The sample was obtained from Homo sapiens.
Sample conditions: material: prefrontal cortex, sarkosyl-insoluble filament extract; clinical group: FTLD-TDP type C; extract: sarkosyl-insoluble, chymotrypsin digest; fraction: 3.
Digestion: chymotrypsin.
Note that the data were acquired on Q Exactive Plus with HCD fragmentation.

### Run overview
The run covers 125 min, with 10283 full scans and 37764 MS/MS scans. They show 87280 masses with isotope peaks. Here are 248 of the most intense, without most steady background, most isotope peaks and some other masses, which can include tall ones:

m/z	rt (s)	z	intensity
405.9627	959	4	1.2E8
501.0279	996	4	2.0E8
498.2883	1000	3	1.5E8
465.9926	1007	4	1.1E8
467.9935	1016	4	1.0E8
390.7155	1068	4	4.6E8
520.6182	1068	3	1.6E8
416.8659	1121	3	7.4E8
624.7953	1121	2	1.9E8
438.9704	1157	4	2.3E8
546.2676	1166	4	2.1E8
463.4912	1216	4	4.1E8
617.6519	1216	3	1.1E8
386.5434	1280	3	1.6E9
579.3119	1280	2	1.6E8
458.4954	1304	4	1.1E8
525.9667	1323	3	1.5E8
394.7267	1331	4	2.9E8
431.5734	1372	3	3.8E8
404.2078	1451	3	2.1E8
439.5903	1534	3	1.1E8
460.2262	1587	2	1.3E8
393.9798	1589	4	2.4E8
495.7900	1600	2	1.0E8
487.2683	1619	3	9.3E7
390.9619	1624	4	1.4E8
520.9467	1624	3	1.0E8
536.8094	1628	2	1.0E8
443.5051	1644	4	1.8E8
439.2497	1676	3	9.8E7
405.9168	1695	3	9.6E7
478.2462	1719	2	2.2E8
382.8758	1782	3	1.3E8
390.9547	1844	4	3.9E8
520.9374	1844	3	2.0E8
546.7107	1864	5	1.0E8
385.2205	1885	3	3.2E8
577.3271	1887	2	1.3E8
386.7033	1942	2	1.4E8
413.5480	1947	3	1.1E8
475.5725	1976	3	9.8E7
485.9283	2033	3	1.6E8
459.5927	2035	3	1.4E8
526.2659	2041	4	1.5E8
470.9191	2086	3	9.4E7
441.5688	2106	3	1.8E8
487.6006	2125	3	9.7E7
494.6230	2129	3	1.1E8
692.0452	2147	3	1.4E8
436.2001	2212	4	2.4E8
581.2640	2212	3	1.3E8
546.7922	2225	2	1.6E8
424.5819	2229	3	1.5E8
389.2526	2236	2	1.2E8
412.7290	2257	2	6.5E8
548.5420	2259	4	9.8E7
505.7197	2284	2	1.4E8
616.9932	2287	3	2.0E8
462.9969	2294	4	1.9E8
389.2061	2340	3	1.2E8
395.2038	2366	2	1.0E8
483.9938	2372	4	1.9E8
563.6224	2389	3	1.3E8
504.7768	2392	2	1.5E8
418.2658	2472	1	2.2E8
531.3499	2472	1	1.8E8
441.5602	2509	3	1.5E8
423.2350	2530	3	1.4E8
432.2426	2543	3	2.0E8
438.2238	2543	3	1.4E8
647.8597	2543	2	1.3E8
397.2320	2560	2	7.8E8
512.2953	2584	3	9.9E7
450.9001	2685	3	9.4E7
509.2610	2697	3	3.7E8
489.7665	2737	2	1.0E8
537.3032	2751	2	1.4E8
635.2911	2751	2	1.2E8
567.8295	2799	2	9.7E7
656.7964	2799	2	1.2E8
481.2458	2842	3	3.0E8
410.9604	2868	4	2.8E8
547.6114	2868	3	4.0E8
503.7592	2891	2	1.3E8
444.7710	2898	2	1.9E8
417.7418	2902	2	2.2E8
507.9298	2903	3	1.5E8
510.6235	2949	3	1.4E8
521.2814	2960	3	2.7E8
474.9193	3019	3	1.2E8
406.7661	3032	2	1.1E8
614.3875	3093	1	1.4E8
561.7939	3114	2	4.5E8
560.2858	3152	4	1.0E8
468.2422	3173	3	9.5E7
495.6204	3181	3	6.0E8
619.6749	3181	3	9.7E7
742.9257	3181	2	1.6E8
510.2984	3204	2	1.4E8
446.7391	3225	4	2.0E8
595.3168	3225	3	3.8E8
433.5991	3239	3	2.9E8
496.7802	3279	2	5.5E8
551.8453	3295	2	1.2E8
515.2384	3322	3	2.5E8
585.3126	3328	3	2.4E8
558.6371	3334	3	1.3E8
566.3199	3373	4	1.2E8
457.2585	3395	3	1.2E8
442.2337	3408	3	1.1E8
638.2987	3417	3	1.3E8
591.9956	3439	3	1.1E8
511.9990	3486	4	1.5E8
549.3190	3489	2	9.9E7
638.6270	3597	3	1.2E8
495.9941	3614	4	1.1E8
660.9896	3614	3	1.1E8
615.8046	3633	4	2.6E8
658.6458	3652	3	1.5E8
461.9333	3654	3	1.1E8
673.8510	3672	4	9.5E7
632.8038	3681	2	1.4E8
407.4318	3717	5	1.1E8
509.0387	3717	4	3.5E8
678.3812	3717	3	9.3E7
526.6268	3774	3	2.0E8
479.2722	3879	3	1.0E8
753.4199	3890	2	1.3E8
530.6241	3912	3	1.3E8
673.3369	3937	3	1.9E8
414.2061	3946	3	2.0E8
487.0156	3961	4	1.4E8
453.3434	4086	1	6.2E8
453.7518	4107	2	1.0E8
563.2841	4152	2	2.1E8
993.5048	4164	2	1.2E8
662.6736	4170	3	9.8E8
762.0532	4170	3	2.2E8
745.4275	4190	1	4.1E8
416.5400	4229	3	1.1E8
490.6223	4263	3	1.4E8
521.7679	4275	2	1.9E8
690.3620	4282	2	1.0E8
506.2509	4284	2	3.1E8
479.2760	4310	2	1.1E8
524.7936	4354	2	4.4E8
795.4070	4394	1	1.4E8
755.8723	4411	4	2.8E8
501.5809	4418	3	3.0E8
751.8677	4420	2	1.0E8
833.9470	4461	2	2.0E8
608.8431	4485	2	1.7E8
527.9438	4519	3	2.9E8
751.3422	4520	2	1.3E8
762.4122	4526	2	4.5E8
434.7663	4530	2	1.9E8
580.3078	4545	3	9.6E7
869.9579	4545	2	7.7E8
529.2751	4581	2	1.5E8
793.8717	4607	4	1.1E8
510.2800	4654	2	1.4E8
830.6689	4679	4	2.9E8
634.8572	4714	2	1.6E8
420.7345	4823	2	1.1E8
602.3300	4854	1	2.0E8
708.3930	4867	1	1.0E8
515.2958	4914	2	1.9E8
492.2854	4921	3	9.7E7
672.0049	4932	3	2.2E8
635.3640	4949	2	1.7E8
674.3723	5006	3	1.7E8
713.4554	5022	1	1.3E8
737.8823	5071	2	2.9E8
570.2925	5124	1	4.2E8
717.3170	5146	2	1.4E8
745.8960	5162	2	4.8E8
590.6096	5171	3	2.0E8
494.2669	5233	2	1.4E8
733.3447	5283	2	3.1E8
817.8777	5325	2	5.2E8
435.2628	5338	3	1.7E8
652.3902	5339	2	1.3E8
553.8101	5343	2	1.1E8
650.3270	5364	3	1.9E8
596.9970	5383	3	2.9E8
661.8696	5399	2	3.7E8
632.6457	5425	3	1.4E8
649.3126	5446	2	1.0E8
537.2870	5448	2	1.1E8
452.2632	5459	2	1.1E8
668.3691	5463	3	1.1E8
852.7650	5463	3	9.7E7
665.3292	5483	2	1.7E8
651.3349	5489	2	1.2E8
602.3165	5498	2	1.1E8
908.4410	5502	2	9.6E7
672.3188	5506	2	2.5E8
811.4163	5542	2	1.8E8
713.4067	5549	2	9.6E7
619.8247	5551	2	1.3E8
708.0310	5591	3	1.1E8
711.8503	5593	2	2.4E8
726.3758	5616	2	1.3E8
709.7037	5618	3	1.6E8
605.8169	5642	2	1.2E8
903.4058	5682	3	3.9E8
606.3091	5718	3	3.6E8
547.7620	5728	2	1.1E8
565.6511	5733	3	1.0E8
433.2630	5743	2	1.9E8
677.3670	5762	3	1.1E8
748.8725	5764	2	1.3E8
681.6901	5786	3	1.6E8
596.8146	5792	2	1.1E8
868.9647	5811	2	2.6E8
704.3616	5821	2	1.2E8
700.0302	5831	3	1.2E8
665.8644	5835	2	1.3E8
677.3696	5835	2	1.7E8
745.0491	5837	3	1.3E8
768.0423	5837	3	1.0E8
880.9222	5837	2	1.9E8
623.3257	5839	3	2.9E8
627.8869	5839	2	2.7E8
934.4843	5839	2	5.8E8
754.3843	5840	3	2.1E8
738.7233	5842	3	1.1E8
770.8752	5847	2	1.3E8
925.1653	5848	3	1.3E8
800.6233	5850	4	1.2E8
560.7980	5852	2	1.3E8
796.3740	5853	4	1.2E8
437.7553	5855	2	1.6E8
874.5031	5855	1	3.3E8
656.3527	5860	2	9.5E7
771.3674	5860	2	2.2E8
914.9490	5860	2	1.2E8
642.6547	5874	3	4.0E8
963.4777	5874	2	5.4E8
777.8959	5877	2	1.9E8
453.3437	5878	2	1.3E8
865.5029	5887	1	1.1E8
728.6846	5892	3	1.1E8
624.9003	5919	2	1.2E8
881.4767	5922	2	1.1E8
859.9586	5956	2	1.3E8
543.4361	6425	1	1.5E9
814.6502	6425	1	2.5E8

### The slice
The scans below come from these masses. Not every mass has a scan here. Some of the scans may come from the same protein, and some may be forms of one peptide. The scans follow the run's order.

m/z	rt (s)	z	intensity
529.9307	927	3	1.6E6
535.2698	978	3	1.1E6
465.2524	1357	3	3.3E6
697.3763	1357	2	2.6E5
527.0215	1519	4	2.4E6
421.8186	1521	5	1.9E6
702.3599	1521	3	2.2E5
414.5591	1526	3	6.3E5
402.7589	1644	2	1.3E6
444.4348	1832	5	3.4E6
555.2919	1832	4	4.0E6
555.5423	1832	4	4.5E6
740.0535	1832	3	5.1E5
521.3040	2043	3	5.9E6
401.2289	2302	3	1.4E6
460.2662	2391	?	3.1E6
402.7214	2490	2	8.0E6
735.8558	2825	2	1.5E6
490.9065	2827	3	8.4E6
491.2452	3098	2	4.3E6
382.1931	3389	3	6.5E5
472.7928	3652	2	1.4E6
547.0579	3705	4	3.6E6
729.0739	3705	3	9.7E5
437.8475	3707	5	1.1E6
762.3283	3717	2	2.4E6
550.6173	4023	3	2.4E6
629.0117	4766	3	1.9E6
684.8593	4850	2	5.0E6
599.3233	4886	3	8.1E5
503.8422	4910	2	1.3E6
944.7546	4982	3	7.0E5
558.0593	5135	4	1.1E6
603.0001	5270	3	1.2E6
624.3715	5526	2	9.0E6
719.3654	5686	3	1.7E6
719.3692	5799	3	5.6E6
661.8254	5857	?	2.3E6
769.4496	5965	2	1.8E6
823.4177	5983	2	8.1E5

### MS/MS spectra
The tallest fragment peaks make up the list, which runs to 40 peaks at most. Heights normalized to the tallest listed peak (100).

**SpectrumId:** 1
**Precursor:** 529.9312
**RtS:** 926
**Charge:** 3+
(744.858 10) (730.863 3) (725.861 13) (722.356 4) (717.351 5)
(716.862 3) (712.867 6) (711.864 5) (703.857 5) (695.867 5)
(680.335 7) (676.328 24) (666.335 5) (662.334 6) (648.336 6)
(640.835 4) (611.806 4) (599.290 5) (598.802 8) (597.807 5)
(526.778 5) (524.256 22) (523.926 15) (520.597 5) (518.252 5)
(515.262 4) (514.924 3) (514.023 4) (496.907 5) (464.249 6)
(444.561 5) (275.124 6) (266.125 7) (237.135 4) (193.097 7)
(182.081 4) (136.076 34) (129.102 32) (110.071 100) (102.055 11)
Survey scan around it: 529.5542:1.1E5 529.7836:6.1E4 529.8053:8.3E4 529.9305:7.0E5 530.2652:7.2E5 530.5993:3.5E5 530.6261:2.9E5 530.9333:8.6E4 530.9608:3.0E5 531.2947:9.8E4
Top hit: no reliable match

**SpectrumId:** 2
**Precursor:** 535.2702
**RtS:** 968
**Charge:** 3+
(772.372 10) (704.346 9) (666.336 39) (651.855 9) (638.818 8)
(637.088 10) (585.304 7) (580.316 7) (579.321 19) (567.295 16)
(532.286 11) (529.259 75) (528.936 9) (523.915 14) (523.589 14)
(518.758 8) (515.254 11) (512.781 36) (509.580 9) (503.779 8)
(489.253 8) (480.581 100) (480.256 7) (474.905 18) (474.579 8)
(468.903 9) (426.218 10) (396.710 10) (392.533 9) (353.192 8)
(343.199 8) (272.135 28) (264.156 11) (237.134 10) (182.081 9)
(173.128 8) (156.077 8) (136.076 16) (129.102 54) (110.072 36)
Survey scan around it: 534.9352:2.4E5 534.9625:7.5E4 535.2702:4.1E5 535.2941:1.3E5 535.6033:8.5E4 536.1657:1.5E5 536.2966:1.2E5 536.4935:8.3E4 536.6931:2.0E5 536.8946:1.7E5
Top hit: RDVRGPSMHRTQY via the M+1 peak
ID confidence: strong, 90%
Fragment matches: 529.26 (precursor-NH3+++); 666.34 (y11++); 110.07 (immonium H); 272.14 (b2); 136.08 (immonium Y); 567.30 (y4); 264.16 (b4++); 528.94 (precursor-H2O+++); 704.35 (y5); 182.08 (y1); 518.76 (b9++); 353.19 (b3-H2O); 638.82 (b11-NH3++)

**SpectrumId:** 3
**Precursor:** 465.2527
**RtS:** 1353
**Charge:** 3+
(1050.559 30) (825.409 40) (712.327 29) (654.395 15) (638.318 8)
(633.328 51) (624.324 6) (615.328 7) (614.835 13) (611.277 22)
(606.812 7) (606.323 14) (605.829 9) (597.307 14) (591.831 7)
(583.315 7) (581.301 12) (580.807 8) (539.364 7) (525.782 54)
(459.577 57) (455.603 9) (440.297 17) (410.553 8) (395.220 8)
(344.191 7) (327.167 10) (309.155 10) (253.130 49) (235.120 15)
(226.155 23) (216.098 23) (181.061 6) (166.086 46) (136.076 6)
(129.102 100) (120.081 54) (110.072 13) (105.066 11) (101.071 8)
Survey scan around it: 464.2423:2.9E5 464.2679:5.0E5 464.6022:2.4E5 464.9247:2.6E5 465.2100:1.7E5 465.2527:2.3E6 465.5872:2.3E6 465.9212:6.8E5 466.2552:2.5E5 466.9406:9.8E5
Top hit: KSQPKLDRTSSF
ID confidence: very strong, 99%
Fragment matches: 459.58 (precursor-NH3+++); 120.08 (immonium F); 525.78 (y9++); 633.33 (y11++); 166.09 (y1); 825.41 (y7); 1050.56 (y9); 712.33 (y6); 226.16 (int PK); 216.10 (int SQ); 606.32 (b11-NH3++); 614.84 (b11++); 581.30 (y10-NH3++); 327.17 (b3-NH3); 605.83 (b11-H2O++); 580.81 (y10-H2O++); 101.07 (immonium Q); 344.19 (b3); 624.32 (y11-H2O++)

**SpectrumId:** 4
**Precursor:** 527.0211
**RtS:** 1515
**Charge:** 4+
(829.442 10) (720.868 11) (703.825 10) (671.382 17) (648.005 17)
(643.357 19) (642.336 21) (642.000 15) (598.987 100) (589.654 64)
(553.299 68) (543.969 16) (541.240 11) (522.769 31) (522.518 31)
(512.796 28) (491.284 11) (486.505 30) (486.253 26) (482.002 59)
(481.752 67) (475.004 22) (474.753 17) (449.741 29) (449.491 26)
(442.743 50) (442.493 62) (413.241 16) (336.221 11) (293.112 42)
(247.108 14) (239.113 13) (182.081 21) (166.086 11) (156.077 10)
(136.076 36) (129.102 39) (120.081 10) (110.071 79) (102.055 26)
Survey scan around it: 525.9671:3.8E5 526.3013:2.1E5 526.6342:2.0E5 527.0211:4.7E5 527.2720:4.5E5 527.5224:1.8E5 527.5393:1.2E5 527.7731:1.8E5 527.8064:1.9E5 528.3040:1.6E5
Top hit: RRTVSVPVEGRPHGEHEY
ID confidence: strong, 90%
Fragment matches: 598.99 (b16+++); 110.07 (immonium H); 553.30 (b15+++); 293.11 (y2-H2O); 136.08 (immonium Y); 522.77 (precursor-NH3++++); 522.52 (precursor-H2O++++); 512.80 (b9++); 102.06 (immonium E); 182.08 (y1); 642.34 (b17+++ 13C); 413.24 (b11+++); 642.00 (b17+++); 541.24 (y9++); 491.28 (b13+++); 829.44 (b15++); 703.83 (y12++)

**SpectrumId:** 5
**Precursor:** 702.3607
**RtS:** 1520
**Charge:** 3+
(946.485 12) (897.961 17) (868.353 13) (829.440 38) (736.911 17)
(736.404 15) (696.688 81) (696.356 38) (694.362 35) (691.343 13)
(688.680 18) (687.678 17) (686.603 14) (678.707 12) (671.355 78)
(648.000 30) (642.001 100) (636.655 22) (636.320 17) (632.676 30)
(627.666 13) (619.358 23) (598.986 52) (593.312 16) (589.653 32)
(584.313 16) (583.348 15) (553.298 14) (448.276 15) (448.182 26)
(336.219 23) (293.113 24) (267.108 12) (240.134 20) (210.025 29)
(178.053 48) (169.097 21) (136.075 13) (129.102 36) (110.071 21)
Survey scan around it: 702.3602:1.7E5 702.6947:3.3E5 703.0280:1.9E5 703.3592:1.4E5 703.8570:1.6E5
Top hit: RRTVSVPVEGRPHGEHEY
ID confidence: strong, 90%
Fragment matches: 696.69 (precursor-NH3+++); 696.36 (precursor-H2O+++); 829.44 (b15++); 448.18 (y3); 293.11 (y2-H2O); 619.36 (b11++); 110.07 (immonium H); 897.96 (b16++); 736.91 (b13++ 13C); 448.28 (b8++); 736.40 (b13++); 868.35 (y7); 136.08 (immonium Y)

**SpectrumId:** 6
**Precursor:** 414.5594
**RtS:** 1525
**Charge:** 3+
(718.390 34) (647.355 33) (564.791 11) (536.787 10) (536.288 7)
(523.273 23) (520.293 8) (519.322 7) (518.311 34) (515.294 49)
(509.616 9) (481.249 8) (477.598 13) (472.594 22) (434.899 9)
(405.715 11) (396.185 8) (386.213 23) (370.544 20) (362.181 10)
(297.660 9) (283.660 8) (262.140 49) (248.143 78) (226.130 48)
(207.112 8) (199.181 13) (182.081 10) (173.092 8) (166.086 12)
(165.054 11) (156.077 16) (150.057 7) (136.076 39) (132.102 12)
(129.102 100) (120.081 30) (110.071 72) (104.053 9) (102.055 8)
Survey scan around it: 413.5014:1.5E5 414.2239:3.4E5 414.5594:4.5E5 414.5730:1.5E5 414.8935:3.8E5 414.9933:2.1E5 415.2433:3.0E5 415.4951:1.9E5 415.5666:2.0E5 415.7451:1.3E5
Top hit: no peptide assigned

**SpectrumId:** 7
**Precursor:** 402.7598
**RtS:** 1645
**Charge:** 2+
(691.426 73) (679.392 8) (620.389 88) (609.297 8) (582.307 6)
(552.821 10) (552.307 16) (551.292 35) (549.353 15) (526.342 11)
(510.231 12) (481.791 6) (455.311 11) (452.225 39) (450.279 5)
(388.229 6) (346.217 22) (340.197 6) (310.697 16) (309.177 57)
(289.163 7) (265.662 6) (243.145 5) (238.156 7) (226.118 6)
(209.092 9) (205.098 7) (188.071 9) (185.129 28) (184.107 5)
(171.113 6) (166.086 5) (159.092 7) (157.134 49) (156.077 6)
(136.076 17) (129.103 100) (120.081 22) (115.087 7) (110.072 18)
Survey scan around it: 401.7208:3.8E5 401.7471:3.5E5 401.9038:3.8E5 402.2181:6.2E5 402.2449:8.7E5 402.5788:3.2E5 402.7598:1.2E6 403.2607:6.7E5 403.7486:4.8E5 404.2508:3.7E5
Top hit: LAAVRKF
ID confidence: very strong, 98%
Fragment matches: 620.39 (y5); 691.43 (y6); 157.13 (a2); 185.13 (b2); 346.22 (y6++); 120.08 (immonium F); 310.70 (y5++); 549.35 (y4); 455.31 (int AVRK); 238.16 (b3-H2O); 171.11 (int AV); 450.28 (y3); 166.09 (y1)

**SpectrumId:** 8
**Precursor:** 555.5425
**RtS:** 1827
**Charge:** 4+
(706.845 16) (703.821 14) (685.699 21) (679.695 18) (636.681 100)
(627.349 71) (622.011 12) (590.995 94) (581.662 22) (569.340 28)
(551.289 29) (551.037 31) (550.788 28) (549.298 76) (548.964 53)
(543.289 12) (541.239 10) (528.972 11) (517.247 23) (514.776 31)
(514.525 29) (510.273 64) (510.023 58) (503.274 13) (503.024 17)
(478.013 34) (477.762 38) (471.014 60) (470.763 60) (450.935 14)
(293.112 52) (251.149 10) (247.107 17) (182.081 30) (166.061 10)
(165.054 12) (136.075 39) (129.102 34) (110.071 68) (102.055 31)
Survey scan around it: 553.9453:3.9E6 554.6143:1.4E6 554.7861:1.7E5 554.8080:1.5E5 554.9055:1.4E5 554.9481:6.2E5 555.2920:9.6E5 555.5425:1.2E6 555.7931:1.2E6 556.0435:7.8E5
Top hit: LRRTVSVPVEGRPHGEHEY via the M+1 peak
ID confidence: strong, 90%
Fragment matches: 636.68 (b17+++); 591.00 (b16+++); 110.07 (immonium H); 293.11 (y2-H2O); 136.08 (immonium Y); 551.04 (precursor-NH3++++); 102.06 (immonium E); 182.08 (y1); 551.29 (precursor-NH3++++ 13C); 550.79 (precursor-H2O++++); 569.34 (b10++); 679.70 (b18+++); 450.94 (b12+++); 703.82 (y12++); 528.97 (b14+++); 541.24 (y9++)

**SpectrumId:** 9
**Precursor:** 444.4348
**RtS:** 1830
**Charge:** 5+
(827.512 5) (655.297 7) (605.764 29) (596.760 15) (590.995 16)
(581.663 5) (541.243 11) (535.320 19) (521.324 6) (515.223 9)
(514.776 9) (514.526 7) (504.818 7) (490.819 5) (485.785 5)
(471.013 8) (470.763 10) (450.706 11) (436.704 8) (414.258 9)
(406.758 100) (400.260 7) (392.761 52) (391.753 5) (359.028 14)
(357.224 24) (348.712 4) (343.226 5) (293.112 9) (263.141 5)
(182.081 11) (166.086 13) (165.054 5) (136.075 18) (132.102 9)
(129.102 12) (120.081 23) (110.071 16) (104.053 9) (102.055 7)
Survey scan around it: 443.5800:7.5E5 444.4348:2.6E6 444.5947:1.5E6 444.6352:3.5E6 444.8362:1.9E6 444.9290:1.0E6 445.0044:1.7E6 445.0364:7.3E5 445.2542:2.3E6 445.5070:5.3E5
Relative to scan 4, the neutral mass is about 113.08 Da heavier. Shared peaks include that scan's y1 and y9++. Moved by the same mass, divided by the ion's charge: scan 4's b15+++ to 591.00 (b16+++ here).
Top hit: LRRTVSVPVEGRPHGEHEY
ID confidence: strong, 90%
Fragment matches: 406.76 (b7++); 605.76 (y10++); 357.22 (b6++); 136.08 (immonium Y); 110.07 (immonium H); 591.00 (b16+++); 596.76 (y10-H2O++); 541.24 (y9++); 182.08 (y1); 293.11 (y2-H2O); 414.26 (int RRT); 102.06 (immonium E); 504.82 (b9++); 655.30 (y11++); 348.71 (b6-NH3++)

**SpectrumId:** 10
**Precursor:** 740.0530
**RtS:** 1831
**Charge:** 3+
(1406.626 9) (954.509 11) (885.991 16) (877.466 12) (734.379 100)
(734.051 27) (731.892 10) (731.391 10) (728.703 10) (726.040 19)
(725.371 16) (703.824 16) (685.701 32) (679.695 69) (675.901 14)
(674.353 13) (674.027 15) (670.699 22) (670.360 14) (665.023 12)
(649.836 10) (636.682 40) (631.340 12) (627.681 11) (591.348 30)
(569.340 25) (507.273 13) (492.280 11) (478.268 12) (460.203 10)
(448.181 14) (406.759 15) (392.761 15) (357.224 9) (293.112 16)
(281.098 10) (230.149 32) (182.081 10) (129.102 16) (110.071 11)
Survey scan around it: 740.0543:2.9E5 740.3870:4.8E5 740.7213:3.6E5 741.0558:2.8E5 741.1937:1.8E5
The same neutral mass as scan 9, at another charge and at about the same time. Shared peaks include scan 9's b6++, b7++ and y1.
Top hit: LRRTVSVPVEGRPHGEHEY
ID confidence: strong, 90%
Fragment matches: 734.38 (precursor-NH3+++); 734.05 (precursor-H2O+++); 569.34 (b10++); 885.99 (b16++); 703.82 (y12++); 293.11 (y2-H2O); 406.76 (b7++); 675.90 (b12++); 448.18 (y3); 877.47 (b16-NH3++); 954.51 (b17++); 110.07 (immonium H); 182.08 (y1); 357.22 (b6++)

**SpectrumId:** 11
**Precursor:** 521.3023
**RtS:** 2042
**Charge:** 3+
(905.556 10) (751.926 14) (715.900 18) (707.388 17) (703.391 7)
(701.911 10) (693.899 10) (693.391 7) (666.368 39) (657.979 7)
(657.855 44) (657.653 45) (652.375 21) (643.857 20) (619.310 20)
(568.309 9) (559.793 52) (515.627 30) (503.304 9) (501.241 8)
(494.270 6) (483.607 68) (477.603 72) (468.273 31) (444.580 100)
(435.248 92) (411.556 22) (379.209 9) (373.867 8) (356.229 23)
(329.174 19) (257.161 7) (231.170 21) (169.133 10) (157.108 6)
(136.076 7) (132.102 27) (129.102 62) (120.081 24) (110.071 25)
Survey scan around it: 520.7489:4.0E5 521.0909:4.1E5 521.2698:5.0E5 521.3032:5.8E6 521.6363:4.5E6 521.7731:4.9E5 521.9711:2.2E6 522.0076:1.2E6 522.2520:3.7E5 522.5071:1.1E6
Top hit: RQSERPRPQPVVL
ID confidence: very strong, 99%
Fragment matches: 559.79 (b9-NH3++); 657.86 (b11-NH3++); 666.37 (b11++); 515.63 (precursor-NH3+++); 132.10 (y1); 231.17 (y2); 329.17 (b5++); 715.90 (b12++); 707.39 (b12-NH3++); 905.56 (y8); 568.31 (b9++); 501.24 (b4); 703.39 (y12++)

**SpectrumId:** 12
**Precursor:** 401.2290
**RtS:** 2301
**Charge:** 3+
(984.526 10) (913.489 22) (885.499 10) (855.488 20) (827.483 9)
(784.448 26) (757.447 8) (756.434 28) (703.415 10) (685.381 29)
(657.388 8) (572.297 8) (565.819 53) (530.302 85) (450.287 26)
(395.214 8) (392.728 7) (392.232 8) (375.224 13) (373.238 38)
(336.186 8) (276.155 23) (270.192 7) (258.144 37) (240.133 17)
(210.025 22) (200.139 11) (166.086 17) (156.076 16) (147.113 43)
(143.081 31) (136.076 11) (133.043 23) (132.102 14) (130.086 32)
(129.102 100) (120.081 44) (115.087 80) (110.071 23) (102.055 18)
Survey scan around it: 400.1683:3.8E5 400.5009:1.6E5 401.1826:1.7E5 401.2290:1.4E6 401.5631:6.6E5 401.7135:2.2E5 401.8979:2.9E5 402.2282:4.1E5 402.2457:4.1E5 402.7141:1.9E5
Top hit: AAC(cam)VRLGVVEK
ID confidence: very strong, 99%
Fragment matches: 129.10 (y1-H2O); 530.30 (y9++); 115.09 (a2); 565.82 (y10++); 147.11 (y1); 258.14 (y2-H2O); 130.09 (y1-NH3); 143.08 (b2); 450.29 (y8++); 276.16 (y2); 133.04 (immonium C(cam)); 102.06 (immonium E); 375.22 (y3); 336.19 (b6++); 270.19 (int RL)

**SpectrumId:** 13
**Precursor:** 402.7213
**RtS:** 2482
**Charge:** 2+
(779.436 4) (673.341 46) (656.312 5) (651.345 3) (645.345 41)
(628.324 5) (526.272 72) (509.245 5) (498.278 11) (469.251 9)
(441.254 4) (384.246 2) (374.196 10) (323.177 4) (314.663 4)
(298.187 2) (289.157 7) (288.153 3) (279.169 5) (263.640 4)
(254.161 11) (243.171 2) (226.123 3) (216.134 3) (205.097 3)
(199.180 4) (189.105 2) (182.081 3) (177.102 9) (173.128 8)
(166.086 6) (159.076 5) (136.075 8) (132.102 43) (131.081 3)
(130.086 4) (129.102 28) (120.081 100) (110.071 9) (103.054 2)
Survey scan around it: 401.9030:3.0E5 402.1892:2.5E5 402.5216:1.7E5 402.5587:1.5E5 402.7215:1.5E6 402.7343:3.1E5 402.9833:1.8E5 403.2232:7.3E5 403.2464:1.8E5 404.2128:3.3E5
Top hit: RPSQGFL
ID confidence: moderate, 80%
Fragment matches: 120.08 (immonium F); 526.27 (b5); 673.34 (b6); 132.10 (y1); 645.35 (a6); 498.28 (a5); 254.16 (b2); 177.10 (int GF-CO); 469.25 (b4); 509.25 (b5-NH3); 656.31 (b6-NH3); 279.17 (y2); 441.25 (a4); 263.64 (b5++); 226.12 (b4-H2O++); 205.10 (int GF)

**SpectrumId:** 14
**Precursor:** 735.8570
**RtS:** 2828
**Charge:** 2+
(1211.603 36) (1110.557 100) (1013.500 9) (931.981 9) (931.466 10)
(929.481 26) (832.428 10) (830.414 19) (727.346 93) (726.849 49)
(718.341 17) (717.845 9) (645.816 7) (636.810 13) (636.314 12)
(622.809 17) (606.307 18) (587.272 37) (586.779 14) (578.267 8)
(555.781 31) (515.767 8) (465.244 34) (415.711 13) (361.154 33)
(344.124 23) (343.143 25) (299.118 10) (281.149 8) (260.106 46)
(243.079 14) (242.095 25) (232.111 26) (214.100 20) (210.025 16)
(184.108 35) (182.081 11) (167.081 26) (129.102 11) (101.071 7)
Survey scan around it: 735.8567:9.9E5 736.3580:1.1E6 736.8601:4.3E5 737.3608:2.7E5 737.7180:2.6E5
Top hit: QMTPGFRKEDVY
ID confidence: strong, 90%
Fragment matches: 1110.56 (y9); 727.35 (precursor-NH3++); 726.85 (precursor-H2O++); 260.11 (b2); 587.27 (b10-NH3++); 1211.60 (y10); 361.15 (b3); 555.78 (y9++); 232.11 (a2); 343.14 (b3-H2O); 242.10 (b2-H2O); 344.12 (b3-NH3); 606.31 (y10++); 586.78 (b10-H2O++); 243.08 (b2-NH3); 636.81 (b11-NH3++); 636.31 (b11-H2O++); 182.08 (y1); 1013.50 (y8); 281.15 (y2); 101.07 (a1)

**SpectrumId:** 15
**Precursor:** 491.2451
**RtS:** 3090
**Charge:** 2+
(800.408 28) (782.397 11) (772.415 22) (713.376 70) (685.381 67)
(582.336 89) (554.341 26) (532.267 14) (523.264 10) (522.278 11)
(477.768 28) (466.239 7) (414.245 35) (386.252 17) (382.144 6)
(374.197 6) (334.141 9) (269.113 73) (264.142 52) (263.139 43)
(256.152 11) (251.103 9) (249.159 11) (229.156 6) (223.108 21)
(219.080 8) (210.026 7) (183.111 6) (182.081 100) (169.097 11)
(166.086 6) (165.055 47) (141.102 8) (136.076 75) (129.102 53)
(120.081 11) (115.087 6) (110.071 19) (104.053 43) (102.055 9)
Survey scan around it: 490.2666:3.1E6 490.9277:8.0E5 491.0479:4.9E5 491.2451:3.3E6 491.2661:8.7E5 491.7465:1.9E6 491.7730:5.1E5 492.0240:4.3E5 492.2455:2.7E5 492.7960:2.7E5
Top hit: RGSIPAMSY
ID confidence: very strong, 99%
Fragment matches: 182.08 (y1); 582.34 (b6); 136.08 (immonium Y); 269.11 (y2); 713.38 (b7); 685.38 (a7); 104.05 (immonium M); 414.25 (b4); 800.41 (b8); 554.34 (a6); 772.42 (a8); 386.25 (a4); 169.10 (int PA); 256.15 (b5++); 782.40 (b8-H2O); 251.10 (y2-H2O); 141.10 (int PA-CO); 219.08 (int MS); 382.14 (y3-H2O)

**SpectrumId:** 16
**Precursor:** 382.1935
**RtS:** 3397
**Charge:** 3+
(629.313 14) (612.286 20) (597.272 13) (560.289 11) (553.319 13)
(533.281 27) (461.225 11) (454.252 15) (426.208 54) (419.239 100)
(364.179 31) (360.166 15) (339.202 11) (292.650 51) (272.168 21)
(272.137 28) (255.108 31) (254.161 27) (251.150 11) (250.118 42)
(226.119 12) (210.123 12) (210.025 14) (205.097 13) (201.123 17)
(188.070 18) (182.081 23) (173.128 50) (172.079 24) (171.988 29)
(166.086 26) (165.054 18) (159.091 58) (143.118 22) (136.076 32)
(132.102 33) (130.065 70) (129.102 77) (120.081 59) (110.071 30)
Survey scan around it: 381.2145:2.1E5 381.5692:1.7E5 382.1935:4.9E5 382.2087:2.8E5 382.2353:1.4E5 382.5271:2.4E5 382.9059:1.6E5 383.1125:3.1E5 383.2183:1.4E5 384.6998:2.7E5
Top hit: DRPGWNPRF
ID confidence: very strong, 99%
Fragment matches: 419.24 (y3); 120.08 (immonium F); 159.09 (immonium W); 426.21 (b4); 255.11 (b2-NH3); 272.14 (b2); 533.28 (y4); 166.09 (y1); 612.29 (b5); 205.10 (b4-NH3++); 210.12 (y3++)

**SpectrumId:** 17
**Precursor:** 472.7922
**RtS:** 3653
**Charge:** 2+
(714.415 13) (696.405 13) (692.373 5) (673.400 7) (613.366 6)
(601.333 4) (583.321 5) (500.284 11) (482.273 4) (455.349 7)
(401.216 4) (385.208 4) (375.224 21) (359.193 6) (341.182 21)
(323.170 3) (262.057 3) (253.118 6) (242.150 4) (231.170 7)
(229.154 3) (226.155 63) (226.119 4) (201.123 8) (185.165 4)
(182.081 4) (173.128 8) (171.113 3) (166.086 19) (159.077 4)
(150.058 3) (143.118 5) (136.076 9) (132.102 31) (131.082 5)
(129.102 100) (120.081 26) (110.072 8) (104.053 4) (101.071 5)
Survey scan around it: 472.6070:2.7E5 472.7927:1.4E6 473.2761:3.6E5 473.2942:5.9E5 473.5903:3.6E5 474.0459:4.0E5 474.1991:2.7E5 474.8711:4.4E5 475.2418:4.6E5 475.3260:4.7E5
Top hit: ASNKVITVL
ID confidence: very strong, 98%
Fragment matches: 132.10 (y1); 696.41 (b7-H2O); 714.42 (b7); 500.28 (b5); 231.17 (y2); 613.37 (b6); 131.08 (a2); 482.27 (b5-H2O); 401.22 (b4); 159.08 (b2)

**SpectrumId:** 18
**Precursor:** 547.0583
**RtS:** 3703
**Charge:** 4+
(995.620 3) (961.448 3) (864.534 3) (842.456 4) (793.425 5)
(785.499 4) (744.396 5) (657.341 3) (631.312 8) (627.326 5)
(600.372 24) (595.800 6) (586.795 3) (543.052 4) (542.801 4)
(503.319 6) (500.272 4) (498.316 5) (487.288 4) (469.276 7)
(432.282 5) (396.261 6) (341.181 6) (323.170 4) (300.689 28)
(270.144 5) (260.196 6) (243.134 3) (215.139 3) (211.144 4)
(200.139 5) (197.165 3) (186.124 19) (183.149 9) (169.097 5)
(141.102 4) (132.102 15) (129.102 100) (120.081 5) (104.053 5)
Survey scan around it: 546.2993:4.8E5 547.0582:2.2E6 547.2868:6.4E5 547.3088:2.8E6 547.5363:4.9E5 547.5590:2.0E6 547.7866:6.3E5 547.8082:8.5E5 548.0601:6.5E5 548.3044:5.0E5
Top hit: KLEEMLGC(cam)KTPIGKPATAKL
ID confidence: very strong, 99%
Fragment matches: 300.69 (y6++); 600.37 (y6); 132.10 (y1); 631.31 (b5); 469.28 (int PATAK); 595.80 (b10++); 260.20 (y2); 341.18 (int PATA); 503.32 (y5); 396.26 (int PIGK); 744.40 (b6); 104.05 (immonium M); 432.28 (y4); 270.14 (int PAT); 498.32 (y10++); 793.43 (b14++); 543.05 (precursor-NH3++++ 13C); 542.80 (precursor-NH3++++); 500.27 (b4); 995.62 (y10); 961.45 (b8); 586.80 (b10-H2O++)

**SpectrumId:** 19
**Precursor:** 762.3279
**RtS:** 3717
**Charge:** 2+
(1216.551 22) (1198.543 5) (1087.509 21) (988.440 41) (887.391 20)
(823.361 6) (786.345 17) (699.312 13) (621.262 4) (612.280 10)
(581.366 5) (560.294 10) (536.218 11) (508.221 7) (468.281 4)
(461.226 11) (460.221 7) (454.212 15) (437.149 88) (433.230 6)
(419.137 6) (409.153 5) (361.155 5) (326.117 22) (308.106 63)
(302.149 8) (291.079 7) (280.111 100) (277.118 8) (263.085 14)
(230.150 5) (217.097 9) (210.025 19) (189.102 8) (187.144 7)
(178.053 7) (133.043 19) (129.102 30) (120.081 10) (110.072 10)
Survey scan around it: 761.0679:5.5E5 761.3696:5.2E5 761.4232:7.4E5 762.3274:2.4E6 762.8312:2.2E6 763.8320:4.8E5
Top hit: C(cam)FEVTTSSGTKC(cam)F
ID confidence: very strong, 99%
Fragment matches: 280.11 (a2); 437.15 (b3); 308.11 (b2); 988.44 (y9); 326.12 (y2); 1216.55 (y11); 1087.51 (y10); 887.39 (y8); 133.04 (a1); 786.35 (y7); 454.21 (y3); 699.31 (y6); 536.22 (b4); 612.28 (y5); 120.08 (immonium F); 277.12 (int FE); 508.22 (a4); 419.14 (b3-H2O); 230.15 (int TK); 409.15 (a3); 1198.54 (b11)

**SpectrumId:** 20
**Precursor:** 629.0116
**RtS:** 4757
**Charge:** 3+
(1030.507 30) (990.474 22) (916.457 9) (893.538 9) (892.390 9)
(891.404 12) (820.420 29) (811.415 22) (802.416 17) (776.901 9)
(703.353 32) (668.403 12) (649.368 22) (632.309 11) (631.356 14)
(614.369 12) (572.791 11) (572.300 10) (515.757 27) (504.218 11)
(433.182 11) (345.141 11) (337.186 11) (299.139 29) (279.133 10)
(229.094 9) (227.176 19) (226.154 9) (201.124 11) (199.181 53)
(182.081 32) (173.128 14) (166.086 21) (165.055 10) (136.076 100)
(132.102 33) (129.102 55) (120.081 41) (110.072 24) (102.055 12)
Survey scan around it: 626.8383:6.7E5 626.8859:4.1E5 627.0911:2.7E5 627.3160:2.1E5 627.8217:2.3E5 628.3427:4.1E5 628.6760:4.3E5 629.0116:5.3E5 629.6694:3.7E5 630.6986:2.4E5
Top hit: SKSEDLSSGVPKPPAASIL via the M+2 peak
ID confidence: weak, 60%
Fragment matches: 132.10 (y1); 811.42 (b17-NH3++); 990.47 (b10); 227.18 (y2-H2O); 102.06 (immonium E); 891.40 (b9); 668.40 (y7); 893.54 (y9)

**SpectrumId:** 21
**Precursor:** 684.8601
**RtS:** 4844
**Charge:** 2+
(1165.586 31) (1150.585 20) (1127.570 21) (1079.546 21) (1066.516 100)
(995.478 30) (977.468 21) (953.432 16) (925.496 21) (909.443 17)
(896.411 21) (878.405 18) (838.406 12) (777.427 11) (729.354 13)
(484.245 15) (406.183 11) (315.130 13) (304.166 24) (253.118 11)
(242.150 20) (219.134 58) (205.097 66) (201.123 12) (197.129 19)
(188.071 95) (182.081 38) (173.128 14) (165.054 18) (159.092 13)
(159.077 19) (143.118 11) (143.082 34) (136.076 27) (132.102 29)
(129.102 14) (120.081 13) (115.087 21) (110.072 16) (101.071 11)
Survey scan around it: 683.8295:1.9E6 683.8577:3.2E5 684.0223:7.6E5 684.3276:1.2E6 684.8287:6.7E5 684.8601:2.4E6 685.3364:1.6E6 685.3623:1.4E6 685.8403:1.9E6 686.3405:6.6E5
Top hit: AAVGDLLHSSQASL
ID confidence: very strong, 99%
Fragment matches: 219.13 (y2); 143.08 (b2); 132.10 (y1); 115.09 (a2); 1079.55 (b11); 1127.57 (y11); 242.15 (b3); 1150.59 (b12); 110.07 (immonium H); 729.35 (y7); 201.12 (y2-H2O); 777.43 (b8); 101.07 (immonium Q)

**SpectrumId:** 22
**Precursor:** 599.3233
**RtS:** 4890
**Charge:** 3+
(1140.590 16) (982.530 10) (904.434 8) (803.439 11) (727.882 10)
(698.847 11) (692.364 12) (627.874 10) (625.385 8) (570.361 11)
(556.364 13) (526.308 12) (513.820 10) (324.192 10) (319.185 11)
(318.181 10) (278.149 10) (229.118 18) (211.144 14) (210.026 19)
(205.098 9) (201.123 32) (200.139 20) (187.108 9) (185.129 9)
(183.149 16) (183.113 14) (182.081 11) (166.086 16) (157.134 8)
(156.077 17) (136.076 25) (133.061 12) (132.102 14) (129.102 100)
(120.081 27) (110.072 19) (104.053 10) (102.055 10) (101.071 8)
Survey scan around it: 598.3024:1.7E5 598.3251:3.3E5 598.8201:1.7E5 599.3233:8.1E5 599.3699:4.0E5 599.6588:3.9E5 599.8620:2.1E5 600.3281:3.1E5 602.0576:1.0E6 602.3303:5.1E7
Top hit: EVIAGSVSADELVTRIH
ID confidence: very strong, 99%
Fragment matches: 201.12 (a2); 110.07 (immonium H); 229.12 (b2); 156.08 (y1); 1140.59 (y10); 692.36 (y13++); 526.31 (y4); 324.19 (b3-H2O); 982.53 (y8); 727.88 (y14++); 102.06 (a1)

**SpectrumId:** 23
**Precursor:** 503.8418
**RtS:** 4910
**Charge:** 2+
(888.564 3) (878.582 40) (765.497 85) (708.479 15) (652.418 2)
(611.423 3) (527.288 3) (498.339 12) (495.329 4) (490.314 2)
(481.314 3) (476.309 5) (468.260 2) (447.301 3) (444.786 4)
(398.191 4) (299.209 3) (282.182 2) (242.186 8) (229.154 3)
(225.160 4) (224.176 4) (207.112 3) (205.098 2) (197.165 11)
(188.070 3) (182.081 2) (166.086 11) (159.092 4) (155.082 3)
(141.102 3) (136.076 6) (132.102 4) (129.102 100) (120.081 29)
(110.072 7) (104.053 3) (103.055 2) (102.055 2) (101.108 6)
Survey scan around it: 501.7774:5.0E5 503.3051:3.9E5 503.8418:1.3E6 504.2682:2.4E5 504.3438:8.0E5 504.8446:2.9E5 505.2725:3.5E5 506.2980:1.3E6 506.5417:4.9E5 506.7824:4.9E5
Top hit: KLGPLPRLL
ID confidence: strong, 95%
Could also be: KLGPLPRIL - very weak, 5%
The I/L forms fit the peaks equally well.
Fragment matches for the leading candidate: 765.50 (y7); 878.58 (y8); 708.48 (y6); 498.34 (y4); 242.19 (b2); 101.11 (a1); 224.18 (b2-H2O); 495.33 (precursor-NH3++); 132.10 (y1); 225.16 (b2-NH3); 155.08 (int GP); 481.31 (y4-NH3); 611.42 (y5); 299.21 (b3); 282.18 (b3-NH3)

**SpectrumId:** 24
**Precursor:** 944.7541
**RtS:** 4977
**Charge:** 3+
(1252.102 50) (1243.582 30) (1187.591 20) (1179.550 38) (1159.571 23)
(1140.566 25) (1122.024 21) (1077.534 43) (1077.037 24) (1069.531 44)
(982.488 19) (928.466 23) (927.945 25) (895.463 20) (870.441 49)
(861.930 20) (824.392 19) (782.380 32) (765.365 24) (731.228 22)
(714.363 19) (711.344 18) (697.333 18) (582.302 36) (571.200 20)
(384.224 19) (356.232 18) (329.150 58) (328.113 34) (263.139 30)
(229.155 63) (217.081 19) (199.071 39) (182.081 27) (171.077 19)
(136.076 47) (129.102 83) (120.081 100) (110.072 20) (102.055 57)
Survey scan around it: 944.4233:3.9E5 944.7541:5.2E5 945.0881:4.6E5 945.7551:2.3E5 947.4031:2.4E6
Top hit: ESEENC(cam)EVDPIKC(cam)TASSLAEHQANL via the M+1 peak
ID confidence: very strong, 99%
Fragment matches: 102.06 (a1); 870.44 (y16++); 1069.53 (y10); 199.07 (b2-H2O); 582.30 (y5); 328.11 (b3-H2O); 782.38 (y7); 1243.58 (y22++); 927.95 (y17++); 1140.57 (y11); 765.37 (y14++); 731.23 (b6-H2O); 1122.02 (y20++); 571.20 (b5-H2O); 895.46 (y8); 110.07 (immonium H); 861.93 (y16-NH3++); 217.08 (b2); 982.49 (y9); 711.34 (y6)

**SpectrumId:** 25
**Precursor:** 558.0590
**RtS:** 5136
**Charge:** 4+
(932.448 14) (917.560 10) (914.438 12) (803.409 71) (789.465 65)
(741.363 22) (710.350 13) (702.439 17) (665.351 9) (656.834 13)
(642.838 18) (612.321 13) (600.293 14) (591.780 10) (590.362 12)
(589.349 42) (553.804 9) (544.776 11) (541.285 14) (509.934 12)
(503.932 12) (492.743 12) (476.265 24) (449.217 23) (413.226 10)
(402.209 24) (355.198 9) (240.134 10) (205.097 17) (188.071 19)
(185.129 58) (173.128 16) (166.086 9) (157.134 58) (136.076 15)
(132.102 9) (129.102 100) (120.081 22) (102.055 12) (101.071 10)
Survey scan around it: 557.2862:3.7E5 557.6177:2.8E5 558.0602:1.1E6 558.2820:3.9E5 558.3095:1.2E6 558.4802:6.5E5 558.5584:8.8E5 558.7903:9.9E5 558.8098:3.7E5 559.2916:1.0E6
Top hit: RQQQAEKDSQIKSIIGRLM
ID confidence: very strong, 99%
Fragment matches: 789.47 (y7); 589.35 (y5); 476.27 (y4); 741.36 (b6); 702.44 (y6); 541.29 (b4); 600.29 (b10++); 656.83 (b11++); 612.32 (b5); 492.74 (b8++); 509.93 (b13+++); 102.06 (immonium E); 413.23 (b3); 591.78 (b10-NH3++); 917.56 (y8); 101.07 (immonium Q); 553.80 (precursor-NH3++++)

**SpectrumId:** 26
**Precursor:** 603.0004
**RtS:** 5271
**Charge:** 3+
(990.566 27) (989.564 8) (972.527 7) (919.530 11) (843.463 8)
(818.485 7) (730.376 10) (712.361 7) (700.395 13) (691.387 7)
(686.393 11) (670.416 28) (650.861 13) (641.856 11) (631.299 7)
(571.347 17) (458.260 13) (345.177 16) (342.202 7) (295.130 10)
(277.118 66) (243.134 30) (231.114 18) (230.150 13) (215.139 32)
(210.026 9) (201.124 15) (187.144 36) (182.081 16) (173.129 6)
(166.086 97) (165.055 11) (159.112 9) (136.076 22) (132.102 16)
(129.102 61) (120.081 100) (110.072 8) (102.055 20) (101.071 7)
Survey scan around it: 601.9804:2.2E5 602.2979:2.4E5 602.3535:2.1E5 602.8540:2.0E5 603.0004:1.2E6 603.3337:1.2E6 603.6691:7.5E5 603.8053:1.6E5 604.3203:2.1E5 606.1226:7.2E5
Top hit: TKDILVTEKGNTVLEF
ID confidence: very strong, 99%
Fragment matches: 120.08 (immonium F); 166.09 (y1); 277.12 (y2-H2O); 215.14 (int LE-CO); 243.13 (int LE); 670.42 (b6); 102.06 (immonium E); 571.35 (b5); 345.18 (b3); 201.12 (int VT); 650.86 (b12++); 230.15 (b2); 458.26 (b4); 700.40 (b13++); 641.86 (b12-H2O++); 295.13 (y2); 691.39 (b13-H2O++); 342.20 (int DIL); 173.13 (int VT-CO)

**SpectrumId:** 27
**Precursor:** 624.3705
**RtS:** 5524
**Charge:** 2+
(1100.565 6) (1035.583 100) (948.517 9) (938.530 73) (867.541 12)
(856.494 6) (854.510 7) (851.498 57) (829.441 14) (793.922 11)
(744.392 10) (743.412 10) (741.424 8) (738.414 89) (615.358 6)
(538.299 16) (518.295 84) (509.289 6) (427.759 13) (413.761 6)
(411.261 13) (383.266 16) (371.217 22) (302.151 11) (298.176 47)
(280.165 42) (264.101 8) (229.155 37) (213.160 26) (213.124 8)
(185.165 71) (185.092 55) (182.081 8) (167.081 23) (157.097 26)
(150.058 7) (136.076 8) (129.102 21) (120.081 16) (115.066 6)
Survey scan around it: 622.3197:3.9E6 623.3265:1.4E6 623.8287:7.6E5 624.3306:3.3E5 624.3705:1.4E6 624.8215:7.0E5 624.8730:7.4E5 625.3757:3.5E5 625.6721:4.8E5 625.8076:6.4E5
Top hit: VLPSLISSRIY
ID confidence: very strong, 99%
Fragment matches: 1035.58 (y9); 738.41 (y6); 518.30 (y9++); 938.53 (y8); 185.17 (a2); 851.50 (y7); 185.09 (int PS); 298.18 (int LPS); 280.17 (int LPS-H2O); 157.10 (int PS-CO); 213.16 (b2); 167.08 (int PS-H2O); 538.30 (y4); 411.26 (int LPSL); 182.08 (y1); 136.08 (immonium Y); 509.29 (y9-H2O++)

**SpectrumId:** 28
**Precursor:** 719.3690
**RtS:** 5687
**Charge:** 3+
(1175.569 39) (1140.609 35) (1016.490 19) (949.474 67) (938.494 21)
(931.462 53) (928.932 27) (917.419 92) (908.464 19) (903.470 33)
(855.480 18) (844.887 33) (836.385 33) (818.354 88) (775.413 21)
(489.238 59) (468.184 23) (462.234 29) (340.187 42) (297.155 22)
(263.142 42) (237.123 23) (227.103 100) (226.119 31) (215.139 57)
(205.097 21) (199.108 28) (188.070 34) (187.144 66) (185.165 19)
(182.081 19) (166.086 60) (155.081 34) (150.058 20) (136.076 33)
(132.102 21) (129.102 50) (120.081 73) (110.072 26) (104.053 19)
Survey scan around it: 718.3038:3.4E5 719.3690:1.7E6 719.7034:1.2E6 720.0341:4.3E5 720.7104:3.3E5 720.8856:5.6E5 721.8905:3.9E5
Top hit: KVDSGDSEVVDGLMLQHITL
ID confidence: strong, 90%
Fragment matches: 917.42 (b9); 818.35 (b8); 215.14 (y2-H2O); 1140.61 (y10); 110.07 (immonium H); 132.10 (y1); 104.05 (immonium M); 1016.49 (b10); 855.48 (y7)

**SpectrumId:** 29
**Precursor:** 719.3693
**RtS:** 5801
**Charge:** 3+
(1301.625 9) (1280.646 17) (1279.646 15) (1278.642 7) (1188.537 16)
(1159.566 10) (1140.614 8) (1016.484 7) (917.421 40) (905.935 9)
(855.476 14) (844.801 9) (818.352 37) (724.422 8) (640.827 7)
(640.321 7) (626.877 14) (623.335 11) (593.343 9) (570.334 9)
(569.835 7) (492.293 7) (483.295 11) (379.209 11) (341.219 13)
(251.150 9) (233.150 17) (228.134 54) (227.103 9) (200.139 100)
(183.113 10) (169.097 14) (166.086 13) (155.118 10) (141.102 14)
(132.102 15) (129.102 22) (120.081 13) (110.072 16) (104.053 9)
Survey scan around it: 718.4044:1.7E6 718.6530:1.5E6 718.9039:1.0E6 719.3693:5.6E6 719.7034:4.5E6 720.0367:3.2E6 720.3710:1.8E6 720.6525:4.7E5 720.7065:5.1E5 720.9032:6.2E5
The same precursor as scan 28, but 2 min later. Shared peaks include scan 28's b8, b9, b10, y1, y7 and y10.
Top hit: KVDSGDSEVVDGLMLQHITL
ID confidence: very strong, 99%
Fragment matches: 917.42 (b9); 818.35 (b8); 233.15 (y2); 110.07 (immonium H); 1188.54 (b12); 132.10 (y1); 855.48 (y7); 379.21 (int LQH); 483.30 (y4); 1301.63 (b13); 104.05 (immonium M); 593.34 (y5-H2O); 905.94 (b17++); 1140.61 (y10); 1016.48 (b10); 492.29 (int LQHI)

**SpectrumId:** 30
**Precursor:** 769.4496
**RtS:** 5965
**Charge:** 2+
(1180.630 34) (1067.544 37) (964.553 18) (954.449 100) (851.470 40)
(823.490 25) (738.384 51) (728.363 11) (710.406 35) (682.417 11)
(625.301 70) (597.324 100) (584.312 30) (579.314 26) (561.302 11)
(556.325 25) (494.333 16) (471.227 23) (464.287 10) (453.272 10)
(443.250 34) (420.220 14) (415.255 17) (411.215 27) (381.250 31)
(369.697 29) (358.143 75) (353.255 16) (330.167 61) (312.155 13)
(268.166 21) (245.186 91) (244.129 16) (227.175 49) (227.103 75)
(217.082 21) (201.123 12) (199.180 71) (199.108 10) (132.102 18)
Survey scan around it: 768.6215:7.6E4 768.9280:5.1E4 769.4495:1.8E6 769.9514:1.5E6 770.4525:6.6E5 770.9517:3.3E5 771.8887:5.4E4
Top hit: LLPEMPGLITDILL
ID confidence: very strong, 99%
Fragment matches: 597.32 (int PGLITD); 245.19 (y2); 358.14 (int PEM); 199.18 (a2); 625.30 (int PEMPGL); 330.17 (int ITD); 738.38 (b7); 227.18 (b2); 851.47 (b8); 443.25 (int LITD); 1180.63 (b11); 381.25 (int PGLI); 584.31 (b5); 471.23 (int LPEM); 268.17 (int PGL); 132.10 (y1); 964.55 (b9); 312.16 (int ITD-H2O); 453.27 (b4)

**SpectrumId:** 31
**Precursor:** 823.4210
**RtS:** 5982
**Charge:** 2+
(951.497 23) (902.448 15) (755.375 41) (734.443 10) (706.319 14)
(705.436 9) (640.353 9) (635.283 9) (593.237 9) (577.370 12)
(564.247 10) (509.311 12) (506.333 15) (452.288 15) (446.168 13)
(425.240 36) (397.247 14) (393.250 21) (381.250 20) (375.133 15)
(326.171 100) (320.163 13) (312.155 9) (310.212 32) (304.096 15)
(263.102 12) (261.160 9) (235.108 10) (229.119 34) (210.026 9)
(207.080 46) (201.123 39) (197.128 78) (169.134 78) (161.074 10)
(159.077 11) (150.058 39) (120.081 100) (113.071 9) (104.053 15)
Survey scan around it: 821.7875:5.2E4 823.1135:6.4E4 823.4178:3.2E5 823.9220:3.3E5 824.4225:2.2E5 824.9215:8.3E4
Top hit: DLPVPVIAAGMDFLGM
ID confidence: strong, 90%
Fragment matches: 120.08 (immonium F); 326.17 (b3); 169.13 (int PV-CO); 197.13 (int PV); 207.08 (y2); 150.06 (y1); 201.12 (a2); 425.24 (b4); 229.12 (b2); 310.21 (int LPV); 393.25 (int PVPV); 381.25 (int PVIA); 375.13 (int AGMD); 304.10 (int GMD); 506.33 (int PVPVI); 104.05 (immonium M); 452.29 (int PVIAA); 397.25 (a4); 320.16 (y3); 509.31 (int PVIAAG); 263.10 (int DF); 577.37 (int PVPVIA); 564.25 (y5-H2O); 734.44 (b7); 235.11 (int DF-CO); 261.16 (int FL)

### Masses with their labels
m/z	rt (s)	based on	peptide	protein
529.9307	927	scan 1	unassigned	-
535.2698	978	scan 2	RDVRGPSMHRTQY via the M+1 peak	SYNGAP1
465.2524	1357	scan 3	KSQPKLDRTSSF	SYNGAP1
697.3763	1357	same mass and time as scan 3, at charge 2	KSQPKLDRTSSF	SYNGAP1
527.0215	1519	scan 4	RRTVSVPVEGRPHGEHEY	SYNGAP1
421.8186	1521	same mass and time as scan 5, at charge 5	RRTVSVPVEGRPHGEHEY	SYNGAP1
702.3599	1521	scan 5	RRTVSVPVEGRPHGEHEY	SYNGAP1
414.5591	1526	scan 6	unassigned	-
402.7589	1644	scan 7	LAAVRKF	GNPAT
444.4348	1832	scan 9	LRRTVSVPVEGRPHGEHEY	SYNGAP1
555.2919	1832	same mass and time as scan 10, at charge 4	LRRTVSVPVEGRPHGEHEY	SYNGAP1
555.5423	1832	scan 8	LRRTVSVPVEGRPHGEHEY via the M+1 peak	SYNGAP1
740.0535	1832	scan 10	LRRTVSVPVEGRPHGEHEY	SYNGAP1
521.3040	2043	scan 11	RQSERPRPQPVVL	SYNGAP1
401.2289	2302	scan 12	AAC(cam)VRLGVVEK	GNPAT
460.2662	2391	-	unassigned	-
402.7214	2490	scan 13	RPSQGFL (uncertain)	SYNGAP1, if the peptide is right
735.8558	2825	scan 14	QMTPGFRKEDVY	GNPAT
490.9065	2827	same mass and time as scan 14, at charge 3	QMTPGFRKEDVY	GNPAT
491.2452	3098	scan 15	RGSIPAMSY	SYNGAP1
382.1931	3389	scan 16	DRPGWNPRF	SYNGAP1
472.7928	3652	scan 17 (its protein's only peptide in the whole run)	ASNKVITVL	RAB30 (rests on one peptide)
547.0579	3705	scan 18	KLEEMLGC(cam)KTPIGKPATAKL	GNPAT
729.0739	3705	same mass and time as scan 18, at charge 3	KLEEMLGC(cam)KTPIGKPATAKL	GNPAT
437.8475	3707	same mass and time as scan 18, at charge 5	KLEEMLGC(cam)KTPIGKPATAKL	GNPAT
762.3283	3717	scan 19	C(cam)FEVTTSSGTKC(cam)F	SYNGAP1
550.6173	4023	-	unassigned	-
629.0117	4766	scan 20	SKSEDLSSGVPKPPAASIL via the M+2 peak (uncertain)	SYNGAP1, if the peptide is right
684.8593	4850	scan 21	AAVGDLLHSSQASL	SYNGAP1
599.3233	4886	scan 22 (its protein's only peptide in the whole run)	EVIAGSVSADELVTRIH	UBXN4 (rests on one peptide)
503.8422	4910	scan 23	KLGPLPRLL	SYNGAP1 (or a close relative)
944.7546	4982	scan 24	ESEENC(cam)EVDPIKC(cam)TASSLAEHQANL via the M+1 peak	SYNGAP1
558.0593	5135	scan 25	RQQQAEKDSQIKSIIGRLM	SYNGAP1
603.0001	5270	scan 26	TKDILVTEKGNTVLEF	GNPAT
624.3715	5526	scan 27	VLPSLISSRIY	SELENBP1
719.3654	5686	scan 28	KVDSGDSEVVDGLMLQHITL	GNPAT
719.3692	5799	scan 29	KVDSGDSEVVDGLMLQHITL	GNPAT
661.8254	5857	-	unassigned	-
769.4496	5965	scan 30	LLPEMPGLITDILL	SELENBP1
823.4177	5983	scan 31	DLPVPVIAAGMDFLGM	GNPAT

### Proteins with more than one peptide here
- Scans 2, 3, 4, 5, 8, 9, 10, 11, 15, 16, 19, 21, 23, 24 and 25: 12 peptides of Ras/Rap GTPase-activating protein SynGAP (SYNGAP1, Q96PV0). These scans cover residues 10-18, 22-34, 40-48, 82-100, 145-156, 219-231, 519-543, 710-718, 736-748, 864-877 and 1249-1267 of its 1343 residues. 1 of the peptides could also come from a close relative. Scans 13 and 20 may belong here too.
- Scans 7, 12, 14, 18, 26, 28, 29 and 31: 7 peptides of Dihydroxyacetone phosphate acyltransferase (GNPAT, O15228). These scans cover residues 179-194, 456-475, 500-511, 553-568, 601-607, 633-643 and 661-680 of its 680 residues.
- Scans 27 and 30: 2 peptides of Methanethiol oxidase (SELENBP1, Q13228). These scans cover residues 95-105 and 302-315 of its 472 residues.